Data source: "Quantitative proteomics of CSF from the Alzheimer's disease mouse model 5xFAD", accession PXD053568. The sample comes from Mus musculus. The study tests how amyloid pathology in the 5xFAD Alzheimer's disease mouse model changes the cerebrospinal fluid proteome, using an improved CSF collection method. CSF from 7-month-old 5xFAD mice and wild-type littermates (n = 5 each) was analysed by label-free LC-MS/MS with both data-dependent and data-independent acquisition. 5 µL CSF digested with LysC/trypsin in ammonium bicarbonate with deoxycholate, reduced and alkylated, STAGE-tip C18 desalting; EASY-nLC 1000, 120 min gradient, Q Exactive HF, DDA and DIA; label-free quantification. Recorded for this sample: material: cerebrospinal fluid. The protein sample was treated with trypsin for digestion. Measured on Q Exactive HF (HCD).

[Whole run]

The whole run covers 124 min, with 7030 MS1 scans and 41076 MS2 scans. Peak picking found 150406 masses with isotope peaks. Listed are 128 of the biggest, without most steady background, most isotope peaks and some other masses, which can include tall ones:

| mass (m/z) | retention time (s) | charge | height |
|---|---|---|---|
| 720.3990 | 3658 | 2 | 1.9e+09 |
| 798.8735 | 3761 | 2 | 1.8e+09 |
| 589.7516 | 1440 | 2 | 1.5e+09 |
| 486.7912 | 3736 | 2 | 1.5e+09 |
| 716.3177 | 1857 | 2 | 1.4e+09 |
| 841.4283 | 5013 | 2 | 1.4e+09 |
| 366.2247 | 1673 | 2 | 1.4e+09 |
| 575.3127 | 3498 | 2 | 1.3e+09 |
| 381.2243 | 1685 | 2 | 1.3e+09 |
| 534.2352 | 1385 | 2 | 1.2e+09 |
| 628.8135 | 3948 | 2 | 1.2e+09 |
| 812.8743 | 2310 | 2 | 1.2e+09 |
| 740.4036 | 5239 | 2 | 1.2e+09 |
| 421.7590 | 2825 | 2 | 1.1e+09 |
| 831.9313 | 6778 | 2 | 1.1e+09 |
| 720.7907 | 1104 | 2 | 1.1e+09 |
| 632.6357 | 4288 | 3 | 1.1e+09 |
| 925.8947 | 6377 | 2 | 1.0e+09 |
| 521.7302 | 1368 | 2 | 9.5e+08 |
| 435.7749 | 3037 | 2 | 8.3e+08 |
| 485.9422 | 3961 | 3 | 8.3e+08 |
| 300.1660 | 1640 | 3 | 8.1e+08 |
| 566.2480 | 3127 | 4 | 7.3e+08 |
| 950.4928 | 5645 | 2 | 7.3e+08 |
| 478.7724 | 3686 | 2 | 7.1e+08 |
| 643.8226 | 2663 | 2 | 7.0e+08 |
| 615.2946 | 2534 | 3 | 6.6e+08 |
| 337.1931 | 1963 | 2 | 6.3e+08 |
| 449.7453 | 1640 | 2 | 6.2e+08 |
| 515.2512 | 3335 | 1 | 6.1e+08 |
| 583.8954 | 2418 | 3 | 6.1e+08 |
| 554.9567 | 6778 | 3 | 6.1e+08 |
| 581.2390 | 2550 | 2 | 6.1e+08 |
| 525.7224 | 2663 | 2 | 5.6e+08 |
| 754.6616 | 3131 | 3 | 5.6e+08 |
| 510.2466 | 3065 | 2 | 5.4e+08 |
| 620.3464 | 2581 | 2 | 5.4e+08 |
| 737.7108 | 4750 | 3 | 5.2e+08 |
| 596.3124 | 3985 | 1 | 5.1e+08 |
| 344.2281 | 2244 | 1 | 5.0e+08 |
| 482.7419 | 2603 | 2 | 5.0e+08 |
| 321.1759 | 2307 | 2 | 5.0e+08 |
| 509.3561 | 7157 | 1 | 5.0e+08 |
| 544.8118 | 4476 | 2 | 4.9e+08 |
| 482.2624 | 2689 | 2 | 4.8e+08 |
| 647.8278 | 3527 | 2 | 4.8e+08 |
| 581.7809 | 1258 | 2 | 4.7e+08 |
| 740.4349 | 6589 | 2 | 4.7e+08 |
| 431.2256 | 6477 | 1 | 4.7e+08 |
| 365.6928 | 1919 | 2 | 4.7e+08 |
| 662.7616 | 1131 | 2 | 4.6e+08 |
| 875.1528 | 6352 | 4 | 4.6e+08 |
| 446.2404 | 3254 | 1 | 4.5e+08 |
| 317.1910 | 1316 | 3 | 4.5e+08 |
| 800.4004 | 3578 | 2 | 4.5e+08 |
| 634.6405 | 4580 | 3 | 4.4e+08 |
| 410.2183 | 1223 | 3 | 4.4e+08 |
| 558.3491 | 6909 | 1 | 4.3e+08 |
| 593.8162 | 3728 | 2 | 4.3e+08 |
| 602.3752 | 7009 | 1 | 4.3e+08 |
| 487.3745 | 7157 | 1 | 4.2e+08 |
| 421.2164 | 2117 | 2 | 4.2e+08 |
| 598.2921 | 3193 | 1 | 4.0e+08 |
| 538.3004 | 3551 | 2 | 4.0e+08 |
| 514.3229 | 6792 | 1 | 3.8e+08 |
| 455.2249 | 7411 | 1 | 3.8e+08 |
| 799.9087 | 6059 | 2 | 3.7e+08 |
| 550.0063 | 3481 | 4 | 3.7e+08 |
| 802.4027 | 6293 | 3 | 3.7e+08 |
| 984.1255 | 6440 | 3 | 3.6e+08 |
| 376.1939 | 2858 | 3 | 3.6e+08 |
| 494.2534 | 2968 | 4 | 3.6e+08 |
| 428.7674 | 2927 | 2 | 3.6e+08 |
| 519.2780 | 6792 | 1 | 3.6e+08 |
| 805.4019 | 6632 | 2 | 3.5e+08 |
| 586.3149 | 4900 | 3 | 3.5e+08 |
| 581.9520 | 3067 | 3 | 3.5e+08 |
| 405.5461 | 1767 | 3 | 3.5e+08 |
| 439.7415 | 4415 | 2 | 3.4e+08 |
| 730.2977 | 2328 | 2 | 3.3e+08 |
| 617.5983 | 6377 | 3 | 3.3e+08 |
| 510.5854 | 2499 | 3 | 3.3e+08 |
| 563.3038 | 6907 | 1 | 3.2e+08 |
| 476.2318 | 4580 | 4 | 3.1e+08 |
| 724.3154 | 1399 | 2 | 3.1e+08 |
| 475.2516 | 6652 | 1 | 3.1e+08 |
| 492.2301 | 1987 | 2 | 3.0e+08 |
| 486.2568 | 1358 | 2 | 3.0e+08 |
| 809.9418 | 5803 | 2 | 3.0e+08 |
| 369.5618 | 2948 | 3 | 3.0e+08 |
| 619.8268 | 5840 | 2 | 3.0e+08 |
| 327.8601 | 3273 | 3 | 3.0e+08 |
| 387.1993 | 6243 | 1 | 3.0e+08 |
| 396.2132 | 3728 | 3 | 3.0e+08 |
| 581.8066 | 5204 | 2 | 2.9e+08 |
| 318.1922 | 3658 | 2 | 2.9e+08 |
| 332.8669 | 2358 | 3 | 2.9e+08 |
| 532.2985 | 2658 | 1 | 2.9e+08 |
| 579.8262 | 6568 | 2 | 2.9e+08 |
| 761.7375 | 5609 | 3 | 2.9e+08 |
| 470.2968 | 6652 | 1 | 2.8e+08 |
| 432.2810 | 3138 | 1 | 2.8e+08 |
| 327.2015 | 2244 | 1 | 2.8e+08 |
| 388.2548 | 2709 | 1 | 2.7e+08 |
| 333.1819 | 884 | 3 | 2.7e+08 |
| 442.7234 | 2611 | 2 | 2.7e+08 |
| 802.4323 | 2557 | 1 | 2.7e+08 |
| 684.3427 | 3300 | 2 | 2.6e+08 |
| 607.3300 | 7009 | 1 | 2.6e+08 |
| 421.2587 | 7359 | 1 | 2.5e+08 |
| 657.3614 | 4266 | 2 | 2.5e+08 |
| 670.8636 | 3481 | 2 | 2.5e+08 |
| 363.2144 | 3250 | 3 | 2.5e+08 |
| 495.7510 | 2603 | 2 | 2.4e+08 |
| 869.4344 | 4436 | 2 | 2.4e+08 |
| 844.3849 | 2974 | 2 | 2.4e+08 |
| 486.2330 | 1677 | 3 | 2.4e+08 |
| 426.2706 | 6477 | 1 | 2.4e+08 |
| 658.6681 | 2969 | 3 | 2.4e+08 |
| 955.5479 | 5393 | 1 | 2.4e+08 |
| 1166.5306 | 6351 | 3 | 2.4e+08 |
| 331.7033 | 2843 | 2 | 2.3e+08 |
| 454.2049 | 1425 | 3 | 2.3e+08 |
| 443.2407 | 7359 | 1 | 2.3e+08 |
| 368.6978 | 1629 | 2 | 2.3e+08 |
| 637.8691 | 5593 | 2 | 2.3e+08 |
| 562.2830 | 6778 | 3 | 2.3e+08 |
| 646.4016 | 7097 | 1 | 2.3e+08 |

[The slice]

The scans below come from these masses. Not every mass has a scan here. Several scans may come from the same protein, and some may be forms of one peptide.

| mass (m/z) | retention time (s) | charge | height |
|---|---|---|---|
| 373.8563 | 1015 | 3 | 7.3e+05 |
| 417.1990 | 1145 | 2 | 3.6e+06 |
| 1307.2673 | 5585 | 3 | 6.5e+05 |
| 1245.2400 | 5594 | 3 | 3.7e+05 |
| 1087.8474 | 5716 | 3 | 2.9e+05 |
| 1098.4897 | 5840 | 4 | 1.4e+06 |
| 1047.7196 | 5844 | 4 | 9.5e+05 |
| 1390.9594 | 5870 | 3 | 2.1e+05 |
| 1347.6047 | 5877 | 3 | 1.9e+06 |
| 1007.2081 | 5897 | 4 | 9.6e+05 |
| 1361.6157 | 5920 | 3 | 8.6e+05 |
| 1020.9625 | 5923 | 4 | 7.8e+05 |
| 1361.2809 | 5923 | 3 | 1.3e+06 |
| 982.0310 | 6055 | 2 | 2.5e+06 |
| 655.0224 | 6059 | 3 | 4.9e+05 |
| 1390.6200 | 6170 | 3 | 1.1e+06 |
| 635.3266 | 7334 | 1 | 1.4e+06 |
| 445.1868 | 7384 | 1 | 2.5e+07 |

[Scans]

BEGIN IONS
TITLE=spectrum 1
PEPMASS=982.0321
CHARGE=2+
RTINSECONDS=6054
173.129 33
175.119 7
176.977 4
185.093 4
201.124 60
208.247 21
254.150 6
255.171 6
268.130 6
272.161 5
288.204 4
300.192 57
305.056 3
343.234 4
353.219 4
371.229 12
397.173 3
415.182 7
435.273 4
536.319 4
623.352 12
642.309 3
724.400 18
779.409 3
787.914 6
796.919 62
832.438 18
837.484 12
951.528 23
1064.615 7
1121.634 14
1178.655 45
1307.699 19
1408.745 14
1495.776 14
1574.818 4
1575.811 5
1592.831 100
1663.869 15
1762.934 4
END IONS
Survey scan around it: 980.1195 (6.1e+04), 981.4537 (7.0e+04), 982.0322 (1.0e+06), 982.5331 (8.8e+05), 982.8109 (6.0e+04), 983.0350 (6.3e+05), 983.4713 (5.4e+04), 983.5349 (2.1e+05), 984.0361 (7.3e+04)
Peptide: TVVAPSTEGGLNLTSTFLR
P(correct): 99%
Close rivals: -
Source protein: Prostaglandin-H2 D-isomerase (Ptgds, O09114)
Ions assigned:
ion	m/z
y15	1592.831
y15++	796.919
b2	201.124
b3	300.192
y11	1178.655
a2	173.129
y8	951.528
y12	1307.699
y16++	832.438
y6	724.400
y16	1663.869
y10	1121.634
y13	1408.745
y14	1495.776
b4	371.229
y5	623.352
y7	837.484
int. PSTE	415.182
y9	1064.615
y1	175.119
y15-H2O++	787.914
y15-NH3	1575.811
y17	1762.934
y4	536.319
a4	343.234
y3	435.273
b4-H2O	353.219
y15-H2O	1574.818
int. PS	185.093
y2	288.204

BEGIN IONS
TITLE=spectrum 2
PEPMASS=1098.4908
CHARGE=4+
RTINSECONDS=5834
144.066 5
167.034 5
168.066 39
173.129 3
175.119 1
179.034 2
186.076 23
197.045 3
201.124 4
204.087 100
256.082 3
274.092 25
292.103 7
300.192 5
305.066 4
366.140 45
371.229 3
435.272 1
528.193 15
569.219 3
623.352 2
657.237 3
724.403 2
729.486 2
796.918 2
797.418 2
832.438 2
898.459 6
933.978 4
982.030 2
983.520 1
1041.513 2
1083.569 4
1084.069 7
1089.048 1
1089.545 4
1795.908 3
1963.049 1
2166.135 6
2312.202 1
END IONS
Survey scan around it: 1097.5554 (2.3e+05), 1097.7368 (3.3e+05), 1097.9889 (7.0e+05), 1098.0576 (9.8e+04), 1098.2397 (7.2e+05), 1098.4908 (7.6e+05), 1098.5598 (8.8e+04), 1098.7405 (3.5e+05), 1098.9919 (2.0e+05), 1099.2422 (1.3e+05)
Peptide: TVVAPSTEGGLNLTSTFLR, glycosylated (about 2426 Da of glycan, composition uncertain), taking the precursor as the M+2 isotope peak
P(correct): 90%
Close rivals: -
Source protein: Prostaglandin-H2 D-isomerase (Ptgds, O09114)
Ions assigned:
ion	m/z
oxonium HexNAc	204.087
oxonium HexHexNAc	366.140
oxonium HexNAc-2H2O	168.066
oxonium HexNAc-H2O	186.076
oxonium Hex2HexNAc	528.193
Y1++ isotope	1084.069
Y1	2166.135
b3	300.192
oxonium HexNAc fragment	144.066
b2	201.124
Y1++	1083.569
b4	371.229
a2	173.129
y5	623.352
y6	724.403
y15++ isotope	797.418
Y0++	982.030
y16++	832.438
y15++	796.918
Y0	1963.049
Y1+Fuc	2312.202
y1	175.119
y3	435.272

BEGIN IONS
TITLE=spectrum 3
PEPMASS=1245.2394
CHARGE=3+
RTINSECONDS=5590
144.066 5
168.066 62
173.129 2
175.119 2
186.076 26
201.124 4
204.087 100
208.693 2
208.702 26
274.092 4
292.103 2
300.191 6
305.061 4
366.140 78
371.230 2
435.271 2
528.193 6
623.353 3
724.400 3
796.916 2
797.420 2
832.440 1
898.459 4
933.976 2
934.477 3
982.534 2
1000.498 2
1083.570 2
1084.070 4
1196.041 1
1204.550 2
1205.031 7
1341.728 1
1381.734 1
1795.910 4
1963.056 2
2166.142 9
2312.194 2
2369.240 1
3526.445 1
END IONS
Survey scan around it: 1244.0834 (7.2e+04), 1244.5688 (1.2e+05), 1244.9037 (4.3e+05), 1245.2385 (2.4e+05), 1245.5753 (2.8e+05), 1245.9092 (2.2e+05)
Peptide: TVVAPSTEGGLNLTSTFLR with an N-glycan of about 1769 Da, composition not settled, taking the precursor as the M+2 isotope peak
P(correct): 90%
Close rivals: -
Source protein: Prostaglandin-H2 D-isomerase (Ptgds, O09114)
Ions assigned:
ion	m/z
oxonium HexNAc	204.087
oxonium HexHexNAc	366.140
oxonium HexNAc-2H2O	168.066
oxonium HexNAc-H2O	186.076
Y1	2166.142
b3	300.191
oxonium Hex2HexNAc	528.193
oxonium HexNAc fragment	144.066
b2	201.124
Y1++ isotope	1084.070
y6	724.400
y5	623.353
a2	173.129
Y1+Fuc	2312.194
Y0	1963.056
b4	371.230
Y1++	1083.570
y15++ isotope	797.420
y1	175.119
y3	435.271
y15++	796.916
y16++	832.440

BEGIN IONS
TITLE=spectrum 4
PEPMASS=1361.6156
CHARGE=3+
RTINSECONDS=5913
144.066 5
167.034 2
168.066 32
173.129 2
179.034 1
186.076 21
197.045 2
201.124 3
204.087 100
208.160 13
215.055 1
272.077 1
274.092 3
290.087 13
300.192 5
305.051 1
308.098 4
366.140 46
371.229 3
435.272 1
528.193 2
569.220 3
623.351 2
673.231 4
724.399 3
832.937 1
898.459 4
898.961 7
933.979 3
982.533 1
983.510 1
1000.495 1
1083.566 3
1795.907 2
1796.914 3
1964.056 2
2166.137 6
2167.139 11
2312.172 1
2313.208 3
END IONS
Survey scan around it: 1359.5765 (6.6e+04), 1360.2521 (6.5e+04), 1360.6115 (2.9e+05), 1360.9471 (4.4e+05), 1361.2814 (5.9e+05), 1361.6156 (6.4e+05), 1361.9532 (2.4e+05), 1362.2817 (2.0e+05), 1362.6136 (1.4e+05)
Peptide: TVVAPSTEGGLNLTSTFLR, glycosylated (about 2118 Da of glycan, composition uncertain), taking the precursor as the M+2 isotope peak
P(correct): 90%
Close rivals: -
Source protein: Prostaglandin-H2 D-isomerase (Ptgds, O09114)
Ions assigned:
ion	m/z
oxonium HexNAc	204.087
oxonium HexHexNAc	366.140
oxonium HexNAc-2H2O	168.066
oxonium HexNAc-H2O	186.076
Y1 isotope	2167.139
Y1	2166.137
oxonium HexNAc fragment	144.066
b3	300.192
b2	201.124
b4	371.229
y6	724.399
Y1++	1083.566
oxonium Hex2HexNAc	528.193
y5	623.351
a2	173.129
y3	435.272
Y1+Fuc	2312.172

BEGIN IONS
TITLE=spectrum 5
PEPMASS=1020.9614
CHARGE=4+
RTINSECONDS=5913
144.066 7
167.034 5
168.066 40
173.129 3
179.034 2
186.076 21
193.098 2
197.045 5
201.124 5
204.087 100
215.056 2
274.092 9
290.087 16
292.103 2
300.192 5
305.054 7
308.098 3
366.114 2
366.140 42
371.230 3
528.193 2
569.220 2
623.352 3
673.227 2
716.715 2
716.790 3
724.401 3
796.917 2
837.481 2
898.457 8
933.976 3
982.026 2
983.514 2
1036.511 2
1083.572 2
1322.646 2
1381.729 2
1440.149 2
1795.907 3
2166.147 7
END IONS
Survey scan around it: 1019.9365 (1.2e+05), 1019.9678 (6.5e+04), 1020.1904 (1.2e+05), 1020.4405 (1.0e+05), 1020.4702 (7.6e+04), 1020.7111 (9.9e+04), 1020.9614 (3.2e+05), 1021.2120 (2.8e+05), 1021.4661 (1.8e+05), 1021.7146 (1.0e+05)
Peptide: TVVAPSTEGGLNLTSTFLR, glycosylated (about 2118 Da of glycan, composition uncertain)
P(correct): 90%
Close rivals: -
Source protein: Prostaglandin-H2 D-isomerase (Ptgds, O09114)
Ions assigned:
ion	m/z
oxonium HexNAc	204.087
oxonium HexHexNAc	366.140
oxonium HexNAc-2H2O	168.066
oxonium HexNAc-H2O	186.076
Y1	2166.147
oxonium HexNAc fragment	144.066
b3	300.192
b2	201.124
b4	371.230
y6	724.401
a2	173.129
y5	623.352
Y1++	1083.572
oxonium Hex2HexNAc	528.193
y15++	796.917
y7	837.481
Y0++	982.026

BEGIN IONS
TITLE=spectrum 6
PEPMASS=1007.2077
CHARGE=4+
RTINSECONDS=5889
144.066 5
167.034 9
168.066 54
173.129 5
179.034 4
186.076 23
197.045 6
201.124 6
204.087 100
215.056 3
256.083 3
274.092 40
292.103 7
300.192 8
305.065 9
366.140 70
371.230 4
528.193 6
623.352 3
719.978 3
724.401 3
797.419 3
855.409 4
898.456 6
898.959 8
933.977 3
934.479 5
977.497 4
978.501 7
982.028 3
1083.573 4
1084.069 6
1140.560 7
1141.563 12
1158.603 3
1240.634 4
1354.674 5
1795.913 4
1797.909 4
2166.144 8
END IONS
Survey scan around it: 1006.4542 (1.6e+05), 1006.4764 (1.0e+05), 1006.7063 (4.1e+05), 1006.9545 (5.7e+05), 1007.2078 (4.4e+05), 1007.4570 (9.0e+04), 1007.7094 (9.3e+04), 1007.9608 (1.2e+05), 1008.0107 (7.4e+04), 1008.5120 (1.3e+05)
Peptide: TVVAPSTEGGLNLTSTFLR carrying about 2061 Da of N-glycan of unsettled composition, taking the precursor as the M+2 isotope peak
P(correct): 90%
Close rivals: -
Source protein: Prostaglandin-H2 D-isomerase (Ptgds, O09114)
Ions assigned:
ion	m/z
oxonium HexNAc	204.087
oxonium HexHexNAc	366.140
oxonium HexNAc-2H2O	168.066
oxonium HexNAc-H2O	186.076
Y1	2166.144
b3	300.192
Y1++ isotope	1084.069
oxonium Hex2HexNAc	528.193
b2	201.124
oxonium HexNAc fragment	144.066
a2	173.129
b4	371.230
Y1++	1083.573
y6	724.401
y5	623.352
Y0++	982.028

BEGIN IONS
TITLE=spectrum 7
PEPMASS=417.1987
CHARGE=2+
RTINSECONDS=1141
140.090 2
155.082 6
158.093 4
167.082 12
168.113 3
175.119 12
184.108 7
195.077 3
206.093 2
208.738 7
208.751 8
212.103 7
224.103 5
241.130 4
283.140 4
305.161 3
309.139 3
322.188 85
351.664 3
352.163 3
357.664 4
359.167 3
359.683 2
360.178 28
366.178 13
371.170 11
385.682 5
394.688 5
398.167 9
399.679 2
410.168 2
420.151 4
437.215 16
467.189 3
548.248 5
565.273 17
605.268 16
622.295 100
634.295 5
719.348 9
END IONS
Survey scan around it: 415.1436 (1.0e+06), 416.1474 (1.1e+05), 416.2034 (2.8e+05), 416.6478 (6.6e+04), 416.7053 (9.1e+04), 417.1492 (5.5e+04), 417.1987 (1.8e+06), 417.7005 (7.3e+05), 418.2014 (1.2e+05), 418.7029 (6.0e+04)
Peptide: [+57.0215]-GPGQDFR
P(correct): 85%
Close rivals: -
Source protein: Prostaglandin-H2 D-isomerase (Ptgds, O09114)
Ions assigned:
ion	m/z
y5	622.295
y2	322.188
y6++	360.178
y4	565.273
y3	437.215
y5-NH3	605.268
y1	175.119
int. PGQD	398.167
y6	719.348
a2	184.108
b2	212.103
int. PG	155.082
y4-NH3	548.248
a3	241.130
y4++	283.140
y1-NH3	158.093
y2-NH3	305.161
y6-NH3++	351.664

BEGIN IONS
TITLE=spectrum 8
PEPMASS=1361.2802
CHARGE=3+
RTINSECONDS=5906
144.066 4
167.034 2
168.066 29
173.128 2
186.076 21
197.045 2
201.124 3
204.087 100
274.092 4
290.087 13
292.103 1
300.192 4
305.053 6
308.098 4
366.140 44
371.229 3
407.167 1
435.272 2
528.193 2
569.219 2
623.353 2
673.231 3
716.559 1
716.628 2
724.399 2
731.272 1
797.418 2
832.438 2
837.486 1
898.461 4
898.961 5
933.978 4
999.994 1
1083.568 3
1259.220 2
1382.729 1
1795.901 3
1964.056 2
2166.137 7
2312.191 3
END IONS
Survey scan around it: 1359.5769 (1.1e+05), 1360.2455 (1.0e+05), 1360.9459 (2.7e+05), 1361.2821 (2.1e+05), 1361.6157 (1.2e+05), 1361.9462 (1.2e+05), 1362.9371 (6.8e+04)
Peptide: TVVAPSTEGGLNLTSTFLR with an N-glycan of about 2118 Da, composition not settled, taking the precursor as the M+1 isotope peak
P(correct): 90%
Close rivals: -
Source protein: Prostaglandin-H2 D-isomerase (Ptgds, O09114)
Ions assigned:
ion	m/z
oxonium HexNAc	204.087
oxonium HexHexNAc	366.140
oxonium HexNAc-2H2O	168.066
oxonium HexNAc-H2O	186.076
Y1	2166.137
oxonium HexNAc fragment	144.066
b3	300.192
b2	201.124
Y1++	1083.568
Y1+Fuc	2312.191
b4	371.229
oxonium Hex2HexNAc	528.193
y3	435.272
y6	724.399
a2	173.128
y5	623.353
y16++	832.438
y7	837.486

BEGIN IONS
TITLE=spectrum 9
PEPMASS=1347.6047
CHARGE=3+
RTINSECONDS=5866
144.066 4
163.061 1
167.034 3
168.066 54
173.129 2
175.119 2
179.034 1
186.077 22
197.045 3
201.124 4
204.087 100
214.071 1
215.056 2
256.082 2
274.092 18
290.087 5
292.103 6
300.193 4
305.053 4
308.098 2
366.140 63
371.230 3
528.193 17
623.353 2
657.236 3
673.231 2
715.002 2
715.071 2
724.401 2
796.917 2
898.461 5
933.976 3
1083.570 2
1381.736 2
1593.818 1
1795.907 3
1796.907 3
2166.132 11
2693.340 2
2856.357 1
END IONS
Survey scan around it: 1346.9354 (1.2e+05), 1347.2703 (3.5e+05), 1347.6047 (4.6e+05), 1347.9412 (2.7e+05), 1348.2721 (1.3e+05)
Peptide: TVVAPSTEGGLNLTSTFLR with an N-glycan of about 2077 Da, composition not settled, taking the precursor as the M+1 isotope peak
P(correct): 90%
Close rivals: -
Source protein: Prostaglandin-H2 D-isomerase (Ptgds, O09114)
Ions assigned:
ion	m/z
oxonium HexNAc	204.087
oxonium HexHexNAc	366.140
oxonium HexNAc-2H2O	168.066
oxonium HexNAc-H2O	186.077
oxonium Hex2HexNAc	528.193
Y1	2166.132
b3	300.193
oxonium HexNAc fragment	144.066
b2	201.124
b4	371.230
y5	623.353
y15++	796.917
Y1++	1083.570
y6	724.401
y1	175.119
Y4	2693.340
a2	173.129

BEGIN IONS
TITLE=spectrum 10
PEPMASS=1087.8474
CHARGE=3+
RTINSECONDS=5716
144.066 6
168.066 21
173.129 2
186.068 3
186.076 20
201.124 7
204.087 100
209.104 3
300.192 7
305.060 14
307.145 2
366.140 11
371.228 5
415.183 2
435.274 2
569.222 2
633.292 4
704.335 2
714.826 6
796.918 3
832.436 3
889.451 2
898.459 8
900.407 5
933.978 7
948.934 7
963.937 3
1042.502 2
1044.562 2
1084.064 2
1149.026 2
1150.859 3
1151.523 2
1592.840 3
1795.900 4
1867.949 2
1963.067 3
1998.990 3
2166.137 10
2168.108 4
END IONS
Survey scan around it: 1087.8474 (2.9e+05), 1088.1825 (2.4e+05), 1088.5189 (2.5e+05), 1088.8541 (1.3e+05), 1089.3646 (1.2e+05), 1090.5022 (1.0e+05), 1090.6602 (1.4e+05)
Peptide: TVVAPSTEGGLN[+1298.4760]LTSTFLR
P(correct): 90%
Close rivals: -
Source protein: Prostaglandin-H2 D-isomerase (Ptgds, O09114)
Ions assigned:
ion	m/z
oxonium HexNAc	204.087
oxonium HexNAc-2H2O	168.066
oxonium HexNAc-H2O	186.076
oxonium HexHexNAc	366.140
Y1	2166.137
b3	300.192
b2	201.124
oxonium HexNAc fragment	144.066
b4	371.228
y16++	832.436
y15++	796.918
y15	1592.840
Y0	1963.067
a2	173.129
int. PSTE	415.183
y3	435.274

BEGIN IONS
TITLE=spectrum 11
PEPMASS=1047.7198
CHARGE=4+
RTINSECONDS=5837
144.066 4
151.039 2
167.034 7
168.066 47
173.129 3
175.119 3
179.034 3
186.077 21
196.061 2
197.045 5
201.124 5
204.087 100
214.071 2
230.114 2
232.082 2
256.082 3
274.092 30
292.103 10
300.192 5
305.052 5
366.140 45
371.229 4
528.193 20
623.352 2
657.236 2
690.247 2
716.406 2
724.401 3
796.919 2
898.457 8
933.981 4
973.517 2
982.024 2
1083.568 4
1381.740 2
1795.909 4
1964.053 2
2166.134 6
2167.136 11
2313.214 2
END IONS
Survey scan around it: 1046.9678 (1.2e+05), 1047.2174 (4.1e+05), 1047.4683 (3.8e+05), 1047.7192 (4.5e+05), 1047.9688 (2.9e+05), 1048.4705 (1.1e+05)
Peptide: TVVAPSTEGGLNLTSTFLR carrying about 2223 Da of N-glycan of unsettled composition, taking the precursor as the M+2 isotope peak
P(correct): 90%
Close rivals: -
Source protein: Prostaglandin-H2 D-isomerase (Ptgds, O09114)
Ions assigned:
ion	m/z
oxonium HexNAc	204.087
oxonium HexNAc-2H2O	168.066
oxonium HexHexNAc	366.140
oxonium HexNAc-H2O	186.077
oxonium Hex2HexNAc	528.193
Y1 isotope	2167.136
Y1	2166.134
b3	300.192
b2	201.124
Y1++	1083.568
oxonium HexNAc fragment	144.066
b4	371.229
y6	724.401
a2	173.129
y1	175.119
y5	623.352
y15++	796.919
Y0++	982.024

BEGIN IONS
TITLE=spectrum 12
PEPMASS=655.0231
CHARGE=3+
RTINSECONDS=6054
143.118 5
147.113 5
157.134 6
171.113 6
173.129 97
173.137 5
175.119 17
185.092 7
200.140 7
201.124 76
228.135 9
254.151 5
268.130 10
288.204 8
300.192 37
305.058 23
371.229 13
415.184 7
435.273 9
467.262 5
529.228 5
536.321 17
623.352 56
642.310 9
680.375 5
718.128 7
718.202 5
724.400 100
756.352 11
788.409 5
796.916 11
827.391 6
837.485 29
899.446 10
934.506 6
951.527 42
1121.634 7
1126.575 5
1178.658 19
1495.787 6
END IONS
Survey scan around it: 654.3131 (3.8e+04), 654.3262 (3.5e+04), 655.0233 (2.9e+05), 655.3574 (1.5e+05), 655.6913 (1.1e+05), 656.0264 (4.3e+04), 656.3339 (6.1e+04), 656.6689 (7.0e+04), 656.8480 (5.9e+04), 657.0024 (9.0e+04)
Same neutral mass as scan 1, at another charge and at about the same time. Recurring here: scan 1's y5, y6, y7, y8, y10, y11, y14 and y15++.
Peptide: TVVAPSTEGGLNLTSTFLR
P(correct): 99%
Close rivals: -
Source protein: Prostaglandin-H2 D-isomerase (Ptgds, O09114)
Ions assigned:
ion	m/z
y6	724.400
a2	173.129
b2	201.124
y5	623.352
y8	951.527
b3	300.192
y7	837.485
y11	1178.658
y4	536.321
y1	175.119
b4	371.229
y15++	796.916
b10	899.446
y3	435.273
int. LN	228.135
y2	288.204
int. PS	185.092
int. LN-CO	200.140
int. PSTE	415.184
y10	1121.634
int. VA	171.113
y8-NH3	934.506
y14	1495.787
y8-H2O++	467.262
int. VA-CO	143.118
y15-NH3++	788.409
b12	1126.575
int. PSTEGG	529.228

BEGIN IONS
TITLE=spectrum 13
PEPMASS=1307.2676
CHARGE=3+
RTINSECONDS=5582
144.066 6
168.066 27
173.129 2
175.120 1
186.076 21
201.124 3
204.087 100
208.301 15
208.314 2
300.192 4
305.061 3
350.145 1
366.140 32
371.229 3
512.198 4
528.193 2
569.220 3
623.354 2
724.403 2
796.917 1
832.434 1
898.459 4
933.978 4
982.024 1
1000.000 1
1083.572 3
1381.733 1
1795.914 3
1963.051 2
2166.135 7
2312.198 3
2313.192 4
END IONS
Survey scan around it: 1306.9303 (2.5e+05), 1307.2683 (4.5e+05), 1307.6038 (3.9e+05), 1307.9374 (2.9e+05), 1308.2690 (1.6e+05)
Peptide: TVVAPSTEGGLNLTSTFLR with an N-glycan of about 1956 Da, composition not settled, taking the precursor as the M+1 isotope peak
P(correct): 90%
Close rivals: -
Source protein: Prostaglandin-H2 D-isomerase (Ptgds, O09114)
Ions assigned:
ion	m/z
oxonium HexNAc	204.087
oxonium HexHexNAc	366.140
oxonium HexNAc-2H2O	168.066
oxonium HexNAc-H2O	186.076
Y1	2166.135
oxonium HexNAc fragment	144.066
Y1+Fuc isotope	2313.192
b3	300.192
oxonium HexHexNAcFuc	512.198
Y1++	1083.572
b2	201.124
b4	371.229
Y1+Fuc	2312.198
y6	724.403
oxonium Hex2HexNAc	528.193
a2	173.129
y5	623.354
Y0	1963.051
y15++	796.917
Y0++	982.024
y16++	832.434
y1	175.120

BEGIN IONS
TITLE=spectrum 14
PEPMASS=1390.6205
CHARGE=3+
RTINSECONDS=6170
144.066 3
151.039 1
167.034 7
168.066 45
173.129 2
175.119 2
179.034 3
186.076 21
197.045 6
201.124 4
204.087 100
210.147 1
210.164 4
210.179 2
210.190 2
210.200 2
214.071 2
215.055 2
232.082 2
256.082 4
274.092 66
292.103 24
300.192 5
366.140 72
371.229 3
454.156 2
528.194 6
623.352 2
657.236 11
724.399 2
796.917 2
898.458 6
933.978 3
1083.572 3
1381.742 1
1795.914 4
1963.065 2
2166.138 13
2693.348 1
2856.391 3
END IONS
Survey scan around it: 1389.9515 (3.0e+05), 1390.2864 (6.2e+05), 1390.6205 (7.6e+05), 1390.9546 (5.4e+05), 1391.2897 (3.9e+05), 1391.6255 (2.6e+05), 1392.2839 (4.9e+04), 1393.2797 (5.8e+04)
Peptide: TVVAPSTEGGLN[+2204.7724]LTSTFLR as its M+2 isotope
P(correct): 90%
Close rivals: -
Source protein: Prostaglandin-H2 D-isomerase (Ptgds, O09114)
Ions assigned:
ion	m/z
oxonium HexNAc	204.087
oxonium HexHexNAc	366.140
oxonium NeuAc-H2O	274.092
oxonium HexNAc-2H2O	168.066
oxonium NeuAc	292.103
oxonium HexNAc-H2O	186.076
Y1	2166.138
oxonium HexHexNAcNeuAc	657.236
oxonium Hex2HexNAc	528.194
b3	300.192
b2	201.124
oxonium HexNAc fragment	144.066
Y1++	1083.572
b4	371.229
y6	724.399
y5	623.352
y1	175.119
Y0	1963.065
a2	173.129
y15++	796.917

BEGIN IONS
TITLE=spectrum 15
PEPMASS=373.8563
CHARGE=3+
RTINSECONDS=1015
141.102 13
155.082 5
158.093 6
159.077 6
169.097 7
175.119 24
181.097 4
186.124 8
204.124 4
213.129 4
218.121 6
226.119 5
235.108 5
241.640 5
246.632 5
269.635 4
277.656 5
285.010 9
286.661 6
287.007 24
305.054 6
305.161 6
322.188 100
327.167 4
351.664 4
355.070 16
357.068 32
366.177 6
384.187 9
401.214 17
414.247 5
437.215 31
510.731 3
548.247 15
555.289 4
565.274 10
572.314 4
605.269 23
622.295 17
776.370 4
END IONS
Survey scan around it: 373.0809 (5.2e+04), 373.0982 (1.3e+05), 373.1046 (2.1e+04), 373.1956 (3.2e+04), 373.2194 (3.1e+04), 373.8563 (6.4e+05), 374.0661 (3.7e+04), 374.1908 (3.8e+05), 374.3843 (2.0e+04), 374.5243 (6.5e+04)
Relative to scan 7, this peptide measures about 286.16 Da heavier. Shared peaks include scan 7's y1, y2, y3, y4 and y5.
Peptide: [+57.0215]-GTKGPGQDFR
P(correct): 70%
Close rivals: GTK[+57.0215]GPGQDFR - 20%
The doubt is over which residue is modified.
Source protein: Prostaglandin-H2 D-isomerase (Ptgds, O09114)
Ions assigned (best match):
ion	m/z
y2	322.188
y3	437.215
y1	175.119
y5-NH3	605.269
y5	622.295
b4	401.214
y4-NH3	548.247
y4	565.274
b4-NH3	384.187
int. KG	186.124
y2-NH3	305.161
y1-NH3	158.093
int. GP	155.082
b6	555.289
b6-NH3++	269.635
b3-NH3	327.167
y7	776.370
y6-NH3++	351.664

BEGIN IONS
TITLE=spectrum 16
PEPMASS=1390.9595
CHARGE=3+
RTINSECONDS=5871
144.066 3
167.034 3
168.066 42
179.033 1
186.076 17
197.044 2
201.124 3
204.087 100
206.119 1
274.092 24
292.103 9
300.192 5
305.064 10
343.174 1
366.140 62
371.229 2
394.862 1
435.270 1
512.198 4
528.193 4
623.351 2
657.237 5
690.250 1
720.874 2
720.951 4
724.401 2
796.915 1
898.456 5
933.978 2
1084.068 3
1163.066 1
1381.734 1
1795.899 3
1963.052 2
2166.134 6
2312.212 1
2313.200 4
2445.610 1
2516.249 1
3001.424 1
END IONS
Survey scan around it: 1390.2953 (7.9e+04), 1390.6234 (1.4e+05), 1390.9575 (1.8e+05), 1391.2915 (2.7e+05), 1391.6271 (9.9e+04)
Peptide: TVVAPSTEGGLNLTSTFLR with an N-glycan of about 2206 Da, composition not settled, taking the precursor as the M+2 isotope peak
P(correct): 90%
Close rivals: -
Source protein: Prostaglandin-H2 D-isomerase (Ptgds, O09114)
Ions assigned:
ion	m/z
oxonium HexNAc	204.087
oxonium HexHexNAc	366.140
oxonium HexNAc-2H2O	168.066
oxonium NeuAc-H2O	274.092
oxonium HexNAc-H2O	186.076
oxonium NeuAc	292.103
Y1	2166.134
oxonium HexHexNAcNeuAc	657.237
Y4+++	898.456
b3	300.192
oxonium Hex2HexNAc	528.193
Y1+Fuc isotope	2313.200
oxonium HexHexNAcFuc	512.198
oxonium HexNAc fragment	144.066
b2	201.124
Y0	1963.052
y5	623.351
y6	724.401
b4	371.229
y3	435.270
Y1+Fuc	2312.212
y15++	796.915

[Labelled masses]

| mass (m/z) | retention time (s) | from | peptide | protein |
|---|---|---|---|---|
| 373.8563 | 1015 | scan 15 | [+57.0215]-GTKGPGQDFR (site uncertain) | Ptgds |
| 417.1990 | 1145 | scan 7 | [+57.0215]-GPGQDFR | Ptgds |
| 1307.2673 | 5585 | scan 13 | TVVAPSTEGGLNLTSTFLR with an N-glycan of about 1956 Da, composition not settled, taking the precursor as the M+1 isotope peak | Ptgds |
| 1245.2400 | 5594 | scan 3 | TVVAPSTEGGLNLTSTFLR, glycosylated (about 1769 Da of glycan, composition uncertain), taking the precursor as the M+2 isotope peak | Ptgds |
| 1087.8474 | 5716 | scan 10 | TVVAPSTEGGLN[+1298.4760]LTSTFLR | Ptgds |
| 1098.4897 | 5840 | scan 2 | TVVAPSTEGGLNLTSTFLR plus an N-glycan near 2426 Da; its composition is open, taking the precursor as the M+2 isotope peak | Ptgds |
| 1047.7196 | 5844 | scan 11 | TVVAPSTEGGLNLTSTFLR, glycosylated (about 2223 Da of glycan, composition uncertain), taking the precursor as the M+2 isotope peak | Ptgds |
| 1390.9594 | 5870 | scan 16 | TVVAPSTEGGLNLTSTFLR carrying about 2206 Da of N-glycan of unsettled composition, taking the precursor as the M+2 isotope peak | Ptgds |
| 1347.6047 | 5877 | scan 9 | TVVAPSTEGGLNLTSTFLR with an N-glycan of about 2077 Da, composition not settled, taking the precursor as the M+1 isotope peak | Ptgds |
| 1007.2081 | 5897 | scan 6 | TVVAPSTEGGLNLTSTFLR plus an N-glycan near 2061 Da; its composition is open, taking the precursor as the M+2 isotope peak | Ptgds |
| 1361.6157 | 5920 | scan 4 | TVVAPSTEGGLNLTSTFLR with an N-glycan of about 2118 Da, composition not settled, taking the precursor as the M+2 isotope peak | Ptgds |
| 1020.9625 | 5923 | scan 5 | TVVAPSTEGGLNLTSTFLR plus an N-glycan near 2118 Da; its composition is open | Ptgds |
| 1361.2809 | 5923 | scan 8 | TVVAPSTEGGLNLTSTFLR with an N-glycan of about 2118 Da, composition not settled, taking the precursor as the M+1 isotope peak | Ptgds |
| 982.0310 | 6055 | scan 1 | TVVAPSTEGGLNLTSTFLR | Ptgds |
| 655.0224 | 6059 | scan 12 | TVVAPSTEGGLNLTSTFLR | Ptgds |
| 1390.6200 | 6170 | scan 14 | TVVAPSTEGGLN[+2204.7724]LTSTFLR as its M+2 isotope | Ptgds |
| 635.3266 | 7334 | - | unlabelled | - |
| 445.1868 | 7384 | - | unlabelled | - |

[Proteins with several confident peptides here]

- Scans 1, 2, 3, 4, 5, 6, 7, 8, 9, 10, 11, 12, 13, 14, 15 and 16: 3 peptides of Prostaglandin-H2 D-isomerase (Ptgds, O09114). These scans cover residues 67-85 and 135-144 of its 189 residues.